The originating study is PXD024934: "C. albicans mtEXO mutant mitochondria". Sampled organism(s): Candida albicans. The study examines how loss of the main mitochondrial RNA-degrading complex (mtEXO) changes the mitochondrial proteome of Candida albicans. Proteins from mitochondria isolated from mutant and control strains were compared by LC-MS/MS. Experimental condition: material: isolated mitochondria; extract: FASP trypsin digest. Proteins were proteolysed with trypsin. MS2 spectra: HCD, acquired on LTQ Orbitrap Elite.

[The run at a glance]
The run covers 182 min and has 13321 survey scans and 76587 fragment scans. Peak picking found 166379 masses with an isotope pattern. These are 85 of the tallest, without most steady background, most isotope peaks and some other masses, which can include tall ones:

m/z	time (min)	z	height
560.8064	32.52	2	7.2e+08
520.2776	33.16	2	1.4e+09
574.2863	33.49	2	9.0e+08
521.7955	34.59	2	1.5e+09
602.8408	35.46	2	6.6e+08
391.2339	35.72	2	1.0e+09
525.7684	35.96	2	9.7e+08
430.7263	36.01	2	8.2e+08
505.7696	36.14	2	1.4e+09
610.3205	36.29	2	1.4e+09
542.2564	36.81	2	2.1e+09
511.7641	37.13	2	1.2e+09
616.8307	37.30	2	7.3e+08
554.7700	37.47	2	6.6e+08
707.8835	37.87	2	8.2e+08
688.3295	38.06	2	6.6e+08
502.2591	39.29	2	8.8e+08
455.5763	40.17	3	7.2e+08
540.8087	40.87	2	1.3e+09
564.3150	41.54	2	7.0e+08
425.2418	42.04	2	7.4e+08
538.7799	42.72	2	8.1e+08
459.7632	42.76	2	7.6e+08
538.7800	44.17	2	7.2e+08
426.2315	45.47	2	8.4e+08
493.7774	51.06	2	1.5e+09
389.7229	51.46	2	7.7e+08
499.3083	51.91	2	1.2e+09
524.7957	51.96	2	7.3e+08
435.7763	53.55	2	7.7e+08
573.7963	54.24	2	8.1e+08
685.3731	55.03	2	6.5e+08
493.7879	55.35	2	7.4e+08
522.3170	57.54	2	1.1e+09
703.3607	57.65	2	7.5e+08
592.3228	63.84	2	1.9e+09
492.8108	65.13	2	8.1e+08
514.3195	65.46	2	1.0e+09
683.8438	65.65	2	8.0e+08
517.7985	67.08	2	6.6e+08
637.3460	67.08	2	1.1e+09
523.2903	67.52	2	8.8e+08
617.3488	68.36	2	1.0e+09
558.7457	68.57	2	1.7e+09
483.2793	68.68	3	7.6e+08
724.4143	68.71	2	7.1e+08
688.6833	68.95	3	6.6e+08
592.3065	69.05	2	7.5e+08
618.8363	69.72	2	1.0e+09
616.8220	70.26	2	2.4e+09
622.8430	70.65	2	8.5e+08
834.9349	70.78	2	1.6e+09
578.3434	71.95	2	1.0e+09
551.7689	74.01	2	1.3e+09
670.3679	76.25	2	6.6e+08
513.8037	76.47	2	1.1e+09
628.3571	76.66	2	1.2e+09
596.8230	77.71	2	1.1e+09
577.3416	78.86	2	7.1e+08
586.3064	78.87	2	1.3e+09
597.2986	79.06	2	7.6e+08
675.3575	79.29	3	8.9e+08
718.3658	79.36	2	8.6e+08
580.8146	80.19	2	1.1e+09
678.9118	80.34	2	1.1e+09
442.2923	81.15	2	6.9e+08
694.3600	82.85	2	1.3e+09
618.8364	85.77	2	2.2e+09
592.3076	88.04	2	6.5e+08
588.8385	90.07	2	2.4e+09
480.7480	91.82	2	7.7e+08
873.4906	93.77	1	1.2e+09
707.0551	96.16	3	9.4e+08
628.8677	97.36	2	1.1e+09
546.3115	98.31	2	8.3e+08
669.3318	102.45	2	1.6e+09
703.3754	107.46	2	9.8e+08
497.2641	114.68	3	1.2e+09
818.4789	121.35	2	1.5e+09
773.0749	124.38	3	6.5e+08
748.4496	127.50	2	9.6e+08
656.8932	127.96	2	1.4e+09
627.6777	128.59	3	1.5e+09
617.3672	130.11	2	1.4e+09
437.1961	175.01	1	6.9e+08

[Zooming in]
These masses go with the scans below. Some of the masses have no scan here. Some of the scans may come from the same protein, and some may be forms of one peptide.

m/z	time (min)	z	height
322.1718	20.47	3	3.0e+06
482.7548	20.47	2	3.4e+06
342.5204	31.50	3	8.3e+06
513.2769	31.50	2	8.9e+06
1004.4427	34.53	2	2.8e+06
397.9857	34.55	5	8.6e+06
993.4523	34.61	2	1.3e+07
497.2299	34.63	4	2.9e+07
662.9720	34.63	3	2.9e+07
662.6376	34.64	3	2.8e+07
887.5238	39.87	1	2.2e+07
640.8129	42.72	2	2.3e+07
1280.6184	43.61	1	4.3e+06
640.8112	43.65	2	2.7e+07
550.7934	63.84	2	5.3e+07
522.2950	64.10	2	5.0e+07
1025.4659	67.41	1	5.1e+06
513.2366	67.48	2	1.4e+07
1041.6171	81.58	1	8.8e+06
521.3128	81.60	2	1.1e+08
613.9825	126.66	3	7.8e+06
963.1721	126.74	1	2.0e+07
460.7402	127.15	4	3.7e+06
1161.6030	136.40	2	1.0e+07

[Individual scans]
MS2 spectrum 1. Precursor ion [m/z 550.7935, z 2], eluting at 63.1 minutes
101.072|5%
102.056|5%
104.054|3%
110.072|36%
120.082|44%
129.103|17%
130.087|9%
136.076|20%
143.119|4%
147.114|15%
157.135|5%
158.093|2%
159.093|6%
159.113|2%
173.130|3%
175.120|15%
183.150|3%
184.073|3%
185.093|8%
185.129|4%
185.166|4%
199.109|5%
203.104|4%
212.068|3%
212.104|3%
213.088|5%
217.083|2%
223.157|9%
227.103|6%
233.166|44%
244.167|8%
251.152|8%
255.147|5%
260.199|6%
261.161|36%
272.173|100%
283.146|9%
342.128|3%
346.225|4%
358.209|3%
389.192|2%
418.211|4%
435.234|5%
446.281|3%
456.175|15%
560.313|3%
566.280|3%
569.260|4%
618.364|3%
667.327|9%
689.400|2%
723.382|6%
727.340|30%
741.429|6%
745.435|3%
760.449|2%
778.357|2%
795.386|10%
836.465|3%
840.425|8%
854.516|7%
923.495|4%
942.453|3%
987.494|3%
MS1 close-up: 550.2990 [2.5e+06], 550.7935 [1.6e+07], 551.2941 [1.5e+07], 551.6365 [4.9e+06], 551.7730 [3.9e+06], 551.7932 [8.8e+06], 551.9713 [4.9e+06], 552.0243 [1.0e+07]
Best match: IFLPENDPR (firm, 98%)
Source protein: Mitochondrial 54S ribosomal protein YmL20 (CAALFM_C503410CA, Q59QT4)
Labelled peaks:
175.120  y1
272.173  y2
727.340  y6
840.425  y7
987.494  y8
261.161  b2
158.093  y1-NH3
255.147  y2-NH3
233.166  a2
185.093  internal DP-CO
199.109  internal PE-CO
213.088  internal DP
227.103  internal PE
456.175  internal PEND
102.056  imm. E
120.082  imm. F

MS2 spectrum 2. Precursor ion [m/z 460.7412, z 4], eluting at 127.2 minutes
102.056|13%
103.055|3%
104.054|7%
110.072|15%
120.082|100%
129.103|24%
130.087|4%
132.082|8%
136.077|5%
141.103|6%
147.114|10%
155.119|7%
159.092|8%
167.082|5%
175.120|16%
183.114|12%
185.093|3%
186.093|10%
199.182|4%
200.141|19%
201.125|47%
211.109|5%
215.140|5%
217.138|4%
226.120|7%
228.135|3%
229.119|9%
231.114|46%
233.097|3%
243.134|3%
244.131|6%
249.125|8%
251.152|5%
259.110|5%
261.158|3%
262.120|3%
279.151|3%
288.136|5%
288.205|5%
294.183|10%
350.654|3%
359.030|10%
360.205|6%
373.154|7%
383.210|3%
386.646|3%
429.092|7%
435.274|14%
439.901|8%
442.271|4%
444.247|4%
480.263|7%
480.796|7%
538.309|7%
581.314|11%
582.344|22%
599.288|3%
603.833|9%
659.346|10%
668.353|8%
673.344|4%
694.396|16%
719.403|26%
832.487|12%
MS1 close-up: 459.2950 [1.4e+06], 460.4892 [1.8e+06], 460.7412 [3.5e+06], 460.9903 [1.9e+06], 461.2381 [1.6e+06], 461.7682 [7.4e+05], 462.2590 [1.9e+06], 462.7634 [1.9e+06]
Best match: EFNIEMDKLHFFLR at M+1 (firm, 99%)
Source protein: Mitochondrial 54S ribosomal protein YmL20 (CAALFM_C503410CA, Q59QT4)
Labelled peaks:
175.120  y1
288.205  y2
435.274  y3
582.344  y4
719.403  y5
360.205  y5++
832.487  y6
480.796  y7++
538.309  y8++
603.833  y9++
668.353  y10++
659.346  y10-H2O++
259.110  b2-H2O
373.154  b3-H2O
102.056  a1
249.125  a2
200.141  internal NI-CO
215.140  internal IE-CO
228.135  internal NI
243.134  internal IE
244.131  internal DK
251.152  internal LH
262.120  internal FN
104.054  imm. M
110.072  imm. H
120.082  imm. F

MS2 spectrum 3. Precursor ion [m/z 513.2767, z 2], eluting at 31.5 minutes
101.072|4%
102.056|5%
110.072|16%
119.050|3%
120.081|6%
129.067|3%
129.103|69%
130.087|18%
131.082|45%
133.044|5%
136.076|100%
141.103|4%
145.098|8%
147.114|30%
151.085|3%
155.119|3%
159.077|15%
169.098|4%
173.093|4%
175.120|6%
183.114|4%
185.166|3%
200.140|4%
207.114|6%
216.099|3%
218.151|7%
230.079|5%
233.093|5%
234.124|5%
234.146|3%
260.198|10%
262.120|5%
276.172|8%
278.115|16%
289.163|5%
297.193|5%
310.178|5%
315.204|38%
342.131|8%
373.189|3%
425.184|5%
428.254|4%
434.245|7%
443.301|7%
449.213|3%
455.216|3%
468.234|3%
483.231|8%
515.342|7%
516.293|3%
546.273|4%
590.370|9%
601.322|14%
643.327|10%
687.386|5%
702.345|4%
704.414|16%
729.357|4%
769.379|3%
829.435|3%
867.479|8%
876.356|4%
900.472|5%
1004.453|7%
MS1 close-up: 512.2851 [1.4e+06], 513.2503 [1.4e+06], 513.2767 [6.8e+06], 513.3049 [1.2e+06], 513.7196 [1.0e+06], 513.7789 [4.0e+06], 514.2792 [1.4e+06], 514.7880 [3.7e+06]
Best match: SAYNFKPAK (firm, 99%)
Source protein: Mitochondrial 54S ribosomal protein YmL20 (CAALFM_C503410CA, Q59QT4)
Labelled peaks:
147.114  y1
218.151  y2
315.204  y3
443.301  y4
590.370  y5
704.414  y6
867.479  y7
434.245  y7++
159.077  b2
129.103  y1-H2O
130.087  y1-NH3
200.140  y2-H2O
297.193  y3-H2O
687.386  y6-NH3
131.082  a2
141.103  internal PA-CO
169.098  internal PA
234.124  internal NF-CO
262.120  internal NF
276.172  internal FK
278.115  internal YN
425.184  internal YNF
120.081  imm. F
136.076  imm. Y

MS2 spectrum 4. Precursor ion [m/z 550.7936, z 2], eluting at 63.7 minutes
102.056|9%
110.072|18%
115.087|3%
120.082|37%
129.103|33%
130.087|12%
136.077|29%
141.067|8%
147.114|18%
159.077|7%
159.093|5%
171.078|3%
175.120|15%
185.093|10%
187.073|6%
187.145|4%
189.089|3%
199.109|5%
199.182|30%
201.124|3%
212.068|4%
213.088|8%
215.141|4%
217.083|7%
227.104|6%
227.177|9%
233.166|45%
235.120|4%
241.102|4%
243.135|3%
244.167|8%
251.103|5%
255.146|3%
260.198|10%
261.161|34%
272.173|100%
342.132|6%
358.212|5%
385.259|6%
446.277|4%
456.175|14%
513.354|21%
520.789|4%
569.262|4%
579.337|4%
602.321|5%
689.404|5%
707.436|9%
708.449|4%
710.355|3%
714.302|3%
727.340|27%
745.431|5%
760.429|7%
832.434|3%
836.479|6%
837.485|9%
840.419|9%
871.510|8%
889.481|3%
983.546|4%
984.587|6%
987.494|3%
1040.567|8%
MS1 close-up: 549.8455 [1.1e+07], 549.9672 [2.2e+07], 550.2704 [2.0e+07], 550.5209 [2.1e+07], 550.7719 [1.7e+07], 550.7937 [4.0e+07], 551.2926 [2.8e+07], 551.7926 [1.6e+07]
The same precursor as scan 1. Recurring here: that scan's b2, y1, y2, y6, y7 and y8.
Best match: IFLPENDPR (firm, 99%)
Source protein: Mitochondrial 54S ribosomal protein YmL20 (CAALFM_C503410CA, Q59QT4)
Labelled peaks:
175.120  y1
272.173  y2
727.340  y6
840.419  y7
987.494  y8
261.161  b2
255.146  y2-NH3
233.166  a2
358.212  internal FLP
456.175  internal PEND
102.056  imm. E
120.082  imm. F

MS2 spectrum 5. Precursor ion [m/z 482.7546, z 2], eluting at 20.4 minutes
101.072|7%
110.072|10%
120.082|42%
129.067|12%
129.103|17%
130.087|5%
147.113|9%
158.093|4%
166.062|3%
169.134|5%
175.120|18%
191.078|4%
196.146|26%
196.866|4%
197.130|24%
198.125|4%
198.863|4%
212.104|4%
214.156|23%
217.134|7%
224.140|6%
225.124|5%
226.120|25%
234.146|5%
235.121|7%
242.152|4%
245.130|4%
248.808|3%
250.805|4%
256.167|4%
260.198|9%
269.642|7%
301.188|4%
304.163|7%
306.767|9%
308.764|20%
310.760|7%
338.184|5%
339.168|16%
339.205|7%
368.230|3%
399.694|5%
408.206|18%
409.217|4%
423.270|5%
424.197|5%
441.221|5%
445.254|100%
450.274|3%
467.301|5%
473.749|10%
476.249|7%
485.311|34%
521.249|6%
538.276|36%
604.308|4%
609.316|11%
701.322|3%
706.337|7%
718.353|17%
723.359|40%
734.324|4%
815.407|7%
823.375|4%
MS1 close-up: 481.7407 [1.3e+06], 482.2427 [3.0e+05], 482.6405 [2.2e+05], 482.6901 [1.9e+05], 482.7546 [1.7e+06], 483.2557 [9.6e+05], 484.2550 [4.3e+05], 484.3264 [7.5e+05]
Best match: QINAPHER (firm, 99%)
Source protein: Mitochondrial 54S ribosomal protein YmL20 (CAALFM_C503410CA, Q59QT4)
Labelled peaks:
175.120  y1
304.163  y2
441.221  y3
538.276  y4
269.642  y4++
609.316  y5
723.359  y6
242.152  b2
158.093  y1-NH3
424.197  y3-NH3
521.249  y4-NH3
706.337  y6-NH3
224.140  b2-H2O
225.124  b2-NH3
338.184  b3-H2O
339.168  b3-NH3
409.217  b4-H2O
101.072  a1
214.156  a2
473.749  p-H2O++
110.072  imm. H
Another precursor seems to contribute: FPNQNQSK/2 at m/z 481.74, with y1 147.113, y2 234.146, b2 245.130, y4 476.249, y5 604.308, y6 718.353, y7 815.407

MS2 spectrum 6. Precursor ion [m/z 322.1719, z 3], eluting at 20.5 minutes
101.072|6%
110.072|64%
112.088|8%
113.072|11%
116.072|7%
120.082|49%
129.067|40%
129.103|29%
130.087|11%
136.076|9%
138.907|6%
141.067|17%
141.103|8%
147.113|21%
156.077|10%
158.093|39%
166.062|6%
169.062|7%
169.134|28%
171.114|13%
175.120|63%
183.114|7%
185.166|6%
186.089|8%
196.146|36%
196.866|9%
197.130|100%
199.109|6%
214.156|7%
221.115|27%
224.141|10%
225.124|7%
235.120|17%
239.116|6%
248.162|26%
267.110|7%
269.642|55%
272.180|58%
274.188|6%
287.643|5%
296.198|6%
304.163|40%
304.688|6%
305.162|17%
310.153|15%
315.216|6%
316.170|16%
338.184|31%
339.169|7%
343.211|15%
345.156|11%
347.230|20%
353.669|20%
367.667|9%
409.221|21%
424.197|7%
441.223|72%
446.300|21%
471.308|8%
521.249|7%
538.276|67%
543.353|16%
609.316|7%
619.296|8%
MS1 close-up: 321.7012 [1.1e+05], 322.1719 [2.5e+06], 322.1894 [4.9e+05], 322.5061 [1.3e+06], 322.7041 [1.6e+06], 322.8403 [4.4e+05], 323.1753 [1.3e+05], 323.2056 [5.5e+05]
Same neutral mass as scan 5, at another charge and at about the same time. The peaks in common include scan 5's y1, y2, y3, y4, y4++ and y5.
Best match: QINAPHER (firm, 99%)
Source protein: Mitochondrial 54S ribosomal protein YmL20 (CAALFM_C503410CA, Q59QT4)
Labelled peaks:
175.120  y1
304.163  y2
441.223  y3
221.115  y3++
538.276  y4
269.642  y4++
609.316  y5
305.162  y5++
158.093  y1-NH3
424.197  y3-NH3
521.249  y4-NH3
353.669  y6-NH3++
224.141  b2-H2O
225.124  b2-NH3
338.184  b3-H2O
339.169  b3-NH3
409.221  b4-H2O
101.072  a1
214.156  a2
316.170  p-H2O+++
186.089  internal NA
235.120  internal PH
239.116  internal HE-CO
267.110  internal HE
110.072  imm. H
112.088  imm. R-NH3

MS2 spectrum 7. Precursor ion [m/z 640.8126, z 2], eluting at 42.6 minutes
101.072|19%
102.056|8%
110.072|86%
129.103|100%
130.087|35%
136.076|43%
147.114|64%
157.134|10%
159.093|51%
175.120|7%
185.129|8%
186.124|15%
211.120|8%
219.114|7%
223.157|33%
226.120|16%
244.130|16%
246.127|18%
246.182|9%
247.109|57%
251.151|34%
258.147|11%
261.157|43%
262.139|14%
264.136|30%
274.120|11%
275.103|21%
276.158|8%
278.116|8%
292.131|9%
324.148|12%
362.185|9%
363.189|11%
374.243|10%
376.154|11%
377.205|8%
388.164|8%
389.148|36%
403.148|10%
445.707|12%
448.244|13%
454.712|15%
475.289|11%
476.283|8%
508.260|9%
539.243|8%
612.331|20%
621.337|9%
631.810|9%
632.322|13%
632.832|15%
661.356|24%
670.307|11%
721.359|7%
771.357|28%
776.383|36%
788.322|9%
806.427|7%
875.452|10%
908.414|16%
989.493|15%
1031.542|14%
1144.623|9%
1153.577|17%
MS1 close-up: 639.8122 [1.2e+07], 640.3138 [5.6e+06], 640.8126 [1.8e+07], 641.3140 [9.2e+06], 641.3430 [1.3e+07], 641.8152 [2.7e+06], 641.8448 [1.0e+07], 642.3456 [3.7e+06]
Best match: QYNVDADTINK (firm, 99%)
Source protein: Mitochondrial 54S ribosomal protein YmL20 (CAALFM_C503410CA, Q59QT4)
Labelled peaks:
147.114  y1
261.157  y2
374.243  y3
475.289  y4
661.356  y6
776.383  y7
875.452  y8
989.493  y9
292.131  b2
129.103  y1-H2O
130.087  y1-NH3
244.130  y2-NH3
274.120  b2-H2O
275.103  b2-NH3
388.164  b3-H2O
389.148  b3-NH3
788.322  b7-H2O
101.072  a1
264.136  a2
631.810  p-H2O++
403.148  internal DADT
136.076  imm. Y
Another precursor seems to contribute: HLEQIGQLSEK/2 at m/z 641.35, with b2 251.151, y2 276.158, y3 363.189, b5 621.337, y9 1031.542, y10 1144.623

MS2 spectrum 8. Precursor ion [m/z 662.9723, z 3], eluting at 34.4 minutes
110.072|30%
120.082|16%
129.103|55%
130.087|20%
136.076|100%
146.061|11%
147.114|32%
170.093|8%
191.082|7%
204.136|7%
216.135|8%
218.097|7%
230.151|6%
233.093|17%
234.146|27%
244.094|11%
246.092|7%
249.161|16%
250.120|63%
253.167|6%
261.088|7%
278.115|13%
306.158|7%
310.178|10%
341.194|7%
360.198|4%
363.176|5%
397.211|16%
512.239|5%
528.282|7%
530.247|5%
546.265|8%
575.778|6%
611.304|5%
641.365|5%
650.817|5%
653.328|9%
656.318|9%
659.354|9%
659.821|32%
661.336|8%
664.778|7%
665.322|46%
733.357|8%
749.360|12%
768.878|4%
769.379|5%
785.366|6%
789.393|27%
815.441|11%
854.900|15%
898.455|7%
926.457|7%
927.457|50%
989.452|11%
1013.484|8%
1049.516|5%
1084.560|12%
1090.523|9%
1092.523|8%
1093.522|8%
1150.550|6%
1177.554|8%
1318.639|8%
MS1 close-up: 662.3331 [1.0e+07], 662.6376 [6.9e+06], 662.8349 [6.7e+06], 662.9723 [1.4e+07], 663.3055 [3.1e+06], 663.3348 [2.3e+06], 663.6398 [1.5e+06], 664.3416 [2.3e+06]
Best match: NYGDAFPAHSHPGSTHYK at M+1 (firm, 99%)
Source protein: Large ribosomal subunit protein uL2m (CAALFM_C300450CA, Q5A7P6)
Labelled peaks:
147.114  y1
310.178  y2
789.393  y7
926.457  y8
1013.484  y9
1150.550  y10
575.778  y10++
1318.639  y12
659.821  y12++
733.357  y13++
768.878  y14++
854.900  y16++
278.115  b2
129.103  y1-H2O
130.087  y1-NH3
650.817  y12-H2O++
261.088  b2-NH3
250.120  a2
244.094  internal GDA
306.158  internal PAH
530.247  internal PAHSH
110.072  imm. H
120.082  imm. F
136.076  imm. Y
769.379  y14++ 13C
927.457  y8 13C

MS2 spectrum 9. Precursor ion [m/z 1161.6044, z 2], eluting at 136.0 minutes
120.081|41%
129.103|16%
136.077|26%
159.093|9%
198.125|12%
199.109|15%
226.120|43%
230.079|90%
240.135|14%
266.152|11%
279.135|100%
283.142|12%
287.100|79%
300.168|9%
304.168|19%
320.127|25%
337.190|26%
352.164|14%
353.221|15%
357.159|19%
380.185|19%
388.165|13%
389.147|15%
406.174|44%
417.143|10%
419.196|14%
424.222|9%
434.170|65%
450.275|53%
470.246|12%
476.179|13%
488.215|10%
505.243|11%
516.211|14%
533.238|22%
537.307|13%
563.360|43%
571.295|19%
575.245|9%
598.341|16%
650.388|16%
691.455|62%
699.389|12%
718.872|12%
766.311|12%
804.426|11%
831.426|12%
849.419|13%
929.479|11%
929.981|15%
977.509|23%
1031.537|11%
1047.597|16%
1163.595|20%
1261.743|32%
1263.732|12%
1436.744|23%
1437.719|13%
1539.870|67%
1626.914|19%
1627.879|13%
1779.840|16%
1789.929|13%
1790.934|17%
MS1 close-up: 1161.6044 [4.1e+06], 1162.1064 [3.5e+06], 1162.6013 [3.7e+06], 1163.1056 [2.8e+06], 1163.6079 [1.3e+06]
Best match: NDGFVYSPPAAIIKPQMITPY (firm, 99%)
Source protein: Mitochondrial 54S ribosomal protein YmL20 (CAALFM_C503410CA, Q59QT4)
Labelled peaks:
279.135  y2
380.185  y3
849.419  y7
977.509  y8
1539.870  y14
1626.914  y15
230.079  b2
287.100  b3
434.170  b4
533.238  b5
417.143  b4-NH3
516.211  b5-NH3
766.311  b7-NH3
406.174  a4
505.243  a5
198.125  internal PQ-CO
199.109  internal TP
226.120  internal PQ
240.135  internal PAA
266.152  internal PPA
304.168  internal GFV
320.127  internal DGF
337.190  internal PPAA
353.221  internal PAAI
357.159  internal PQM
419.196  internal DGFV
450.275  internal PPAAI
470.246  internal PQMI
563.360  internal PPAAII
571.295  internal PQMIT
120.081  imm. F
136.077  imm. Y

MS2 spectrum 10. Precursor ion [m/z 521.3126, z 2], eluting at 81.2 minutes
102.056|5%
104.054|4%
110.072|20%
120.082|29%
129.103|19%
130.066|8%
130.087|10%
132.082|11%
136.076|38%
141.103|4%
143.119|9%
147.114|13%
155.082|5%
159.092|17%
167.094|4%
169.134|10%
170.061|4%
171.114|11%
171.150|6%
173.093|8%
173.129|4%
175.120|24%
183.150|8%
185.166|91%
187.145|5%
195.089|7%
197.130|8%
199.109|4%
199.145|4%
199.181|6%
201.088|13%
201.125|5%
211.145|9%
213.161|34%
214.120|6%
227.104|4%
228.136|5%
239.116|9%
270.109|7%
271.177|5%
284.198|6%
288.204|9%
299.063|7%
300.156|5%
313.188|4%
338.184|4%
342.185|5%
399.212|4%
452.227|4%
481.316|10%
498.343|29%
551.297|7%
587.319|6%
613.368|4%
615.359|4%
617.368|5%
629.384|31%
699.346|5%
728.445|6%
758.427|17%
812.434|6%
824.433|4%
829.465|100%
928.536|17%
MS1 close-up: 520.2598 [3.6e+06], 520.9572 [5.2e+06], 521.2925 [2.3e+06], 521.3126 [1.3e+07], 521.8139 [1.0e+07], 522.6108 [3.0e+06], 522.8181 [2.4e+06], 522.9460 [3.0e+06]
Best match: IVAEMPIIR (firm, 99%)
Source protein: Mitochondrial 54S ribosomal protein YmL20 (CAALFM_C503410CA, Q59QT4)
Labelled peaks:
175.120  y1
288.204  y2
498.343  y4
629.384  y5
758.427  y6
829.465  y7
928.536  y8
213.161  b2
284.198  b3
271.177  y2-NH3
481.316  y4-NH3
812.434  y7-NH3
185.166  a2
143.119  internal VA-CO
171.114  internal VA
173.093  internal AE-CO
183.150  internal PI-CO
201.088  internal AE
211.145  internal PI
300.156  internal VAE
342.185  internal MPI
102.056  imm. E
104.054  imm. M

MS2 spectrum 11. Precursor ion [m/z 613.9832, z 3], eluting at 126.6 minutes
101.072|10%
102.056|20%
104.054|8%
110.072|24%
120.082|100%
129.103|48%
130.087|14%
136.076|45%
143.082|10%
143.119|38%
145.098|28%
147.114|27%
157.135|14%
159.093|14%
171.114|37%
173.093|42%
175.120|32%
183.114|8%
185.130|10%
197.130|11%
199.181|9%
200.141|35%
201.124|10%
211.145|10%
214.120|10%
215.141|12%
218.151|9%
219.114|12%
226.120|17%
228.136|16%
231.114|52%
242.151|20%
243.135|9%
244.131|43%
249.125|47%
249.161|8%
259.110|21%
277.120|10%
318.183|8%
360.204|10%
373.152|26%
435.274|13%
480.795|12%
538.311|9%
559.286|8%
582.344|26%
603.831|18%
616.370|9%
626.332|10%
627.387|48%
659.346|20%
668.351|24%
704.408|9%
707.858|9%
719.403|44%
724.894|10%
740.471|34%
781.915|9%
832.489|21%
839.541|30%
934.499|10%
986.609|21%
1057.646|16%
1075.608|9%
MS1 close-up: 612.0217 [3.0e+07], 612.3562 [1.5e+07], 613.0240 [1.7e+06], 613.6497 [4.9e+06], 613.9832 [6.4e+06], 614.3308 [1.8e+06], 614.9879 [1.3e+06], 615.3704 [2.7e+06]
Best match: EFNIEMDKLHFFLR at M+1 (firm, 99%)
Source protein: Mitochondrial 54S ribosomal protein YmL20 (CAALFM_C503410CA, Q59QT4)
Labelled peaks:
175.120  y1
435.274  y3
582.344  y4
719.403  y5
360.204  y5++
832.489  y6
480.795  y7++
1075.608  y8
538.311  y8++
603.831  y9++
668.351  y10++
724.894  y11++
781.915  y12++
277.120  b2
659.346  y10-H2O++
259.110  b2-H2O
373.152  b3-H2O
102.056  a1
249.125  a2
104.054  imm. M
110.072  imm. H
120.082  imm. F

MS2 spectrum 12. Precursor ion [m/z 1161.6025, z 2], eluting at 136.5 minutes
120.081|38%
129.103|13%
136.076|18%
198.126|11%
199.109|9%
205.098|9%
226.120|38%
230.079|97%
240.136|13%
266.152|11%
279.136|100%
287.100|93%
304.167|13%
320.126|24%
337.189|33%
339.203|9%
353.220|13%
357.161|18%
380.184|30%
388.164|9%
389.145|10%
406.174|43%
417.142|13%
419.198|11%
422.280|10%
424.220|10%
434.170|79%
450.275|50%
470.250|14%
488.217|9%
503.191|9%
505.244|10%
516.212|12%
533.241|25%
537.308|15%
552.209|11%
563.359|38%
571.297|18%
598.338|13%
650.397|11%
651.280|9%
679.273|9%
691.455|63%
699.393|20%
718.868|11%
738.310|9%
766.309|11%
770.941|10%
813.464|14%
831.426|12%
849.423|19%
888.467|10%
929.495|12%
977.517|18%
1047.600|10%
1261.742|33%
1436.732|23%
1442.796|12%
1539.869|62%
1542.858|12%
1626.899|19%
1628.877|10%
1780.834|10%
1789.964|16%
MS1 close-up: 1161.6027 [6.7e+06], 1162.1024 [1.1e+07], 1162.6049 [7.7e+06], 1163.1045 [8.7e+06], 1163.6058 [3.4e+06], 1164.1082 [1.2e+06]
The same precursor as scan 9. Shared peaks include scan 9's b4, b5, y2, y3, y7, y8, y14 and y15.
Best match: NDGFVYSPPAAIIKPQMITPY (firm, 99%)
Source protein: Mitochondrial 54S ribosomal protein YmL20 (CAALFM_C503410CA, Q59QT4)
Labelled peaks:
279.136  y2
380.184  y3
849.423  y7
977.517  y8
1539.869  y14
1626.899  y15
1789.964  y16
230.079  b2
287.100  b3
434.170  b4
533.241  b5
417.142  b4-NH3
516.212  b5-NH3
679.273  b6-NH3
766.309  b7-NH3
406.174  a4
505.244  a5
198.126  internal PQ-CO
199.109  internal TP
205.098  internal GF
226.120  internal PQ
240.136  internal PAA
266.152  internal PPA
304.167  internal GFV
320.126  internal DGF
337.189  internal PPAA
353.220  internal PAAI
357.161  internal PQM
419.198  internal DGFV
450.275  internal PPAAI
563.359  internal PPAAII
571.297  internal PQMIT
120.081  imm. F
136.076  imm. Y

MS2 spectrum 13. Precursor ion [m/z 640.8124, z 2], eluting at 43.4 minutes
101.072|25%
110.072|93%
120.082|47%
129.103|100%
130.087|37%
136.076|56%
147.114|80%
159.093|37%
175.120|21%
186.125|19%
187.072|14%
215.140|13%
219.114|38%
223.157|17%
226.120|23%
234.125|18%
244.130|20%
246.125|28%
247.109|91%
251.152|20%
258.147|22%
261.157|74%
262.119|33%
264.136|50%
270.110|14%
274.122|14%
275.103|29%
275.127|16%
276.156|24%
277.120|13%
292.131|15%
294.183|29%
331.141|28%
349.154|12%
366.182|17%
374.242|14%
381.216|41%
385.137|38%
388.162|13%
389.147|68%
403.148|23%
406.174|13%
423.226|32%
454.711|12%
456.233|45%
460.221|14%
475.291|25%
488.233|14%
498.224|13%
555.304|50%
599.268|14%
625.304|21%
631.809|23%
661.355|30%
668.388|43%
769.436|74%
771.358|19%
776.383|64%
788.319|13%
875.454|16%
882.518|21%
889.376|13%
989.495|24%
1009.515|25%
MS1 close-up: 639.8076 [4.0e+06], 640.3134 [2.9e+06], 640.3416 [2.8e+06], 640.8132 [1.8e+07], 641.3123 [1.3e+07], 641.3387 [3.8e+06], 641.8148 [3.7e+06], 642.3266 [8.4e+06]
Same precursor as scan 7. Shared peaks include scan 7's y1, y2, y3, y4, y6, y7, y8 and y9.
Best match: QYNVDADTINK (firm, 99%)
Source protein: Mitochondrial 54S ribosomal protein YmL20 (CAALFM_C503410CA, Q59QT4)
Labelled peaks:
147.114  y1
261.157  y2
374.242  y3
475.291  y4
661.355  y6
776.383  y7
875.454  y8
989.495  y9
292.131  b2
406.174  b3
129.103  y1-H2O
130.087  y1-NH3
244.130  y2-NH3
274.122  b2-H2O
275.103  b2-NH3
388.162  b3-H2O
389.147  b3-NH3
788.319  b7-H2O
889.376  b8-H2O
101.072  a1
264.136  a2
631.809  p-H2O++
403.148  internal DADT
136.076  imm. Y

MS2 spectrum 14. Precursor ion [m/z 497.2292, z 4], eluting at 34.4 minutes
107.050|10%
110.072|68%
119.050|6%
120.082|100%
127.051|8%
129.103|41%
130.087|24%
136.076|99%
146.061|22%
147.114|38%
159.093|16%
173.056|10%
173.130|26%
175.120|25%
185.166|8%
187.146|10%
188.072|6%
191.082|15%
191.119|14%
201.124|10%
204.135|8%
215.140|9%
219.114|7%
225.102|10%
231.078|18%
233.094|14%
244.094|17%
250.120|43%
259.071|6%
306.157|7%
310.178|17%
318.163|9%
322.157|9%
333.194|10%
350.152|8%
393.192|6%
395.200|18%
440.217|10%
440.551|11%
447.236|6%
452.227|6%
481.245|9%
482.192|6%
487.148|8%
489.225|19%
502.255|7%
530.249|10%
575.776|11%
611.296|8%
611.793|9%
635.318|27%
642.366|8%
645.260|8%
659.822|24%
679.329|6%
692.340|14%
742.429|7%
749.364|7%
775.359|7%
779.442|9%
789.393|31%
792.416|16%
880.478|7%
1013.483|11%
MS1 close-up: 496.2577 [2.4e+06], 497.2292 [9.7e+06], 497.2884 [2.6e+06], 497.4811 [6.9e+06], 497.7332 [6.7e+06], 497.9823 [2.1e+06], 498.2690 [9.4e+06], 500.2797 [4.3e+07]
Best match: NYGDAFPAHSHPGSTHYK (firm, 99%)
Source protein: Large ribosomal subunit protein uL2m (CAALFM_C300450CA, Q5A7P6)
Labelled peaks:
147.114  y1
310.178  y2
447.236  y3
635.318  y5
318.163  y5++
692.340  y6
789.393  y7
395.200  y7++
1013.483  y9
575.776  y10++
611.296  y11++
659.822  y12++
440.217  y12+++
129.103  y1-H2O
130.087  y1-NH3
250.120  a2
173.056  internal GD
191.119  internal AF-CO
219.114  internal AF
244.094  internal GDA
306.157  internal PAH
393.192  internal PAHS
530.249  internal PAHSH
110.072  imm. H
120.082  imm. F
136.076  imm. Y
440.551  y12+++ 13C
611.793  y11++ 13C

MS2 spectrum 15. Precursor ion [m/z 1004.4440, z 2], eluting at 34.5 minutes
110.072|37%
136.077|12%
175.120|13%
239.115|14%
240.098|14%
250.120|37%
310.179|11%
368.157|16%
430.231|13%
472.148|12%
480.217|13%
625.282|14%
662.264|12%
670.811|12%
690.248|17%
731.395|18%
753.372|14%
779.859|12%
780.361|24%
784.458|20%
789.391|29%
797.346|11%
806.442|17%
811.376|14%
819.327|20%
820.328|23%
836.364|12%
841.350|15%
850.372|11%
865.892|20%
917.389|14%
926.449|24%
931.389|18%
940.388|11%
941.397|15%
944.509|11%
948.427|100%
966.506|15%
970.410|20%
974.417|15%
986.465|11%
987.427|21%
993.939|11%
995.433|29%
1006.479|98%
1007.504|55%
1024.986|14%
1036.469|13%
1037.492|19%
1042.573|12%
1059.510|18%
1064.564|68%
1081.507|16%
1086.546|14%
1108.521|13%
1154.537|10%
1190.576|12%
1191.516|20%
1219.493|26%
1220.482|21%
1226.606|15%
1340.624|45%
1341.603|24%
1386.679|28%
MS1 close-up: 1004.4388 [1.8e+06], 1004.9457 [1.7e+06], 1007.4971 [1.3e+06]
Best match: not identified

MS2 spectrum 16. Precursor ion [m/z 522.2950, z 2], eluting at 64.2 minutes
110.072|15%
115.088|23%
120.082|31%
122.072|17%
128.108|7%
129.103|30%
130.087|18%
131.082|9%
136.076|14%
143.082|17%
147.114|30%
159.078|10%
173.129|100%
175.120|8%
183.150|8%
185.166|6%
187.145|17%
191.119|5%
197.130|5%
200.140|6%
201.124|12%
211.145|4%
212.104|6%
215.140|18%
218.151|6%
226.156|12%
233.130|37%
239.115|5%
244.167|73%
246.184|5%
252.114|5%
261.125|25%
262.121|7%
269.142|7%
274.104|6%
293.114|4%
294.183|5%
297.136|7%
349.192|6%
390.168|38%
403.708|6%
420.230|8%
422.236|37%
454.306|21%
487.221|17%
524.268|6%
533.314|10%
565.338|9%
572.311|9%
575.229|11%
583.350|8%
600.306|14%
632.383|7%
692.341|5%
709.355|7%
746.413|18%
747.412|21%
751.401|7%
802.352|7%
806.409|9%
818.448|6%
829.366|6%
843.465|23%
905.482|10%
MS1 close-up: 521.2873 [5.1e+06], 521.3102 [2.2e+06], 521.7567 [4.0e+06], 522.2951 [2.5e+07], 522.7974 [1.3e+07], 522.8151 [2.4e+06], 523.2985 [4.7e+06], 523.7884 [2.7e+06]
Best match: SIPYEPIPK (firm, 99%)
Source protein: Mitochondrial 54S ribosomal protein YmL20 (CAALFM_C503410CA, Q59QT4)
Labelled peaks:
147.114  y1
244.167  y2
454.306  y4
583.350  y5
746.413  y6
843.465  y7
422.236  y7++
201.124  b2
129.103  y1-H2O
130.087  y1-NH3
226.156  y2-H2O
565.338  y5-H2O
173.129  a2
390.168  internal PYE
487.221  internal PYEP
600.306  internal PYEPI
136.076  imm. Y

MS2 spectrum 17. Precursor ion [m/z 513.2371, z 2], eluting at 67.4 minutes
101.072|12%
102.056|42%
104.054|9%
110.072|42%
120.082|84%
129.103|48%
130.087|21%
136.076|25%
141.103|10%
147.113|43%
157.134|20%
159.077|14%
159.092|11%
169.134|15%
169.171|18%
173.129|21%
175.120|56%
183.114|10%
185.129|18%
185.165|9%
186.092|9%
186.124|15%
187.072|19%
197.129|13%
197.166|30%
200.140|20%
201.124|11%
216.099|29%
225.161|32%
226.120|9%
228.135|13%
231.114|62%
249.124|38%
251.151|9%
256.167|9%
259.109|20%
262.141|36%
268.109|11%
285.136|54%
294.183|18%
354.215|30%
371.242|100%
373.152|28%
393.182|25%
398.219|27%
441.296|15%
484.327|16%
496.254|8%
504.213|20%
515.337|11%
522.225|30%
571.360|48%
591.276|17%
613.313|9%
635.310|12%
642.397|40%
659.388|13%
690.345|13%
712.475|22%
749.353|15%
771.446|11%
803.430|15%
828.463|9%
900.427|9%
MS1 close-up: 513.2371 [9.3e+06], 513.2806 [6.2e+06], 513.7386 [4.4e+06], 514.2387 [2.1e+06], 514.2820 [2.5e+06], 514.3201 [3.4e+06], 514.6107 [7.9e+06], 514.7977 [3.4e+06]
Best match: EFNIEMDK (firm, 99%)
Source protein: Mitochondrial 54S ribosomal protein YmL20 (CAALFM_C503410CA, Q59QT4)
Labelled peaks:
147.113  y1
262.141  y2
393.182  y3
522.225  y4
635.310  y5
749.353  y6
129.103  y1-H2O
130.087  y1-NH3
504.213  y4-H2O
259.109  b2-H2O
373.152  b3-H2O
102.056  a1
249.124  a2
104.054  imm. M
120.082  imm. F

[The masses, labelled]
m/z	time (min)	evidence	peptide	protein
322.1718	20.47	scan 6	QINAPHER	Mitochondrial 54S ribosomal protein YmL20 (Q59QT4)
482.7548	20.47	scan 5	QINAPHER	Mitochondrial 54S ribosomal protein YmL20 (Q59QT4)
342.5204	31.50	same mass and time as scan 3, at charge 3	SAYNFKPAK	Mitochondrial 54S ribosomal protein YmL20 (Q59QT4)
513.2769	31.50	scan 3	SAYNFKPAK	Mitochondrial 54S ribosomal protein YmL20 (Q59QT4)
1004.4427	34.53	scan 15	not assigned	-
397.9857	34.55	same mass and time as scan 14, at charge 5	NYGDAFPAHSHPGSTHYK	Large ribosomal subunit protein uL2m (Q5A7P6)
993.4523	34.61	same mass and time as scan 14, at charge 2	NYGDAFPAHSHPGSTHYK	Large ribosomal subunit protein uL2m (Q5A7P6)
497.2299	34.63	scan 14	NYGDAFPAHSHPGSTHYK	Large ribosomal subunit protein uL2m (Q5A7P6)
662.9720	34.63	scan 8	NYGDAFPAHSHPGSTHYK at M+1	Large ribosomal subunit protein uL2m (Q5A7P6)
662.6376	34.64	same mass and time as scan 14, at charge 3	NYGDAFPAHSHPGSTHYK	Large ribosomal subunit protein uL2m (Q5A7P6)
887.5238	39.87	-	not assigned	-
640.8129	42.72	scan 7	QYNVDADTINK	Mitochondrial 54S ribosomal protein YmL20 (Q59QT4)
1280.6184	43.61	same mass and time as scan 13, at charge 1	QYNVDADTINK	Mitochondrial 54S ribosomal protein YmL20 (Q59QT4)
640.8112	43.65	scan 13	QYNVDADTINK	Mitochondrial 54S ribosomal protein YmL20 (Q59QT4)
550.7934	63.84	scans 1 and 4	IFLPENDPR	Mitochondrial 54S ribosomal protein YmL20 (Q59QT4)
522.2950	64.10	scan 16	SIPYEPIPK	Mitochondrial 54S ribosomal protein YmL20 (Q59QT4)
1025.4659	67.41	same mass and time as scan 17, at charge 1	EFNIEMDK	Mitochondrial 54S ribosomal protein YmL20 (Q59QT4)
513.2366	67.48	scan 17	EFNIEMDK	Mitochondrial 54S ribosomal protein YmL20 (Q59QT4)
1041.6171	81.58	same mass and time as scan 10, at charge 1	IVAEMPIIR	Mitochondrial 54S ribosomal protein YmL20 (Q59QT4)
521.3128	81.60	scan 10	IVAEMPIIR	Mitochondrial 54S ribosomal protein YmL20 (Q59QT4)
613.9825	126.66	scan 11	EFNIEMDKLHFFLR at M+1	Mitochondrial 54S ribosomal protein YmL20 (Q59QT4)
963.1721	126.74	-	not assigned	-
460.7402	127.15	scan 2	EFNIEMDKLHFFLR at M+1	Mitochondrial 54S ribosomal protein YmL20 (Q59QT4)
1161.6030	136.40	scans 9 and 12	NDGFVYSPPAAIIKPQMITPY	Mitochondrial 54S ribosomal protein YmL20 (Q59QT4)

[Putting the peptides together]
- Scans 1, 2, 3, 4, 5, 6, 7, 9, 10, 11, 12, 13, 16 and 17: 9 peptides of Mitochondrial 54S ribosomal protein YmL20 (CAALFM_C503410CA, Q59QT4). These scans cover residues 13-21, 29-67, 80-107 and 127-140 of its 173 residues.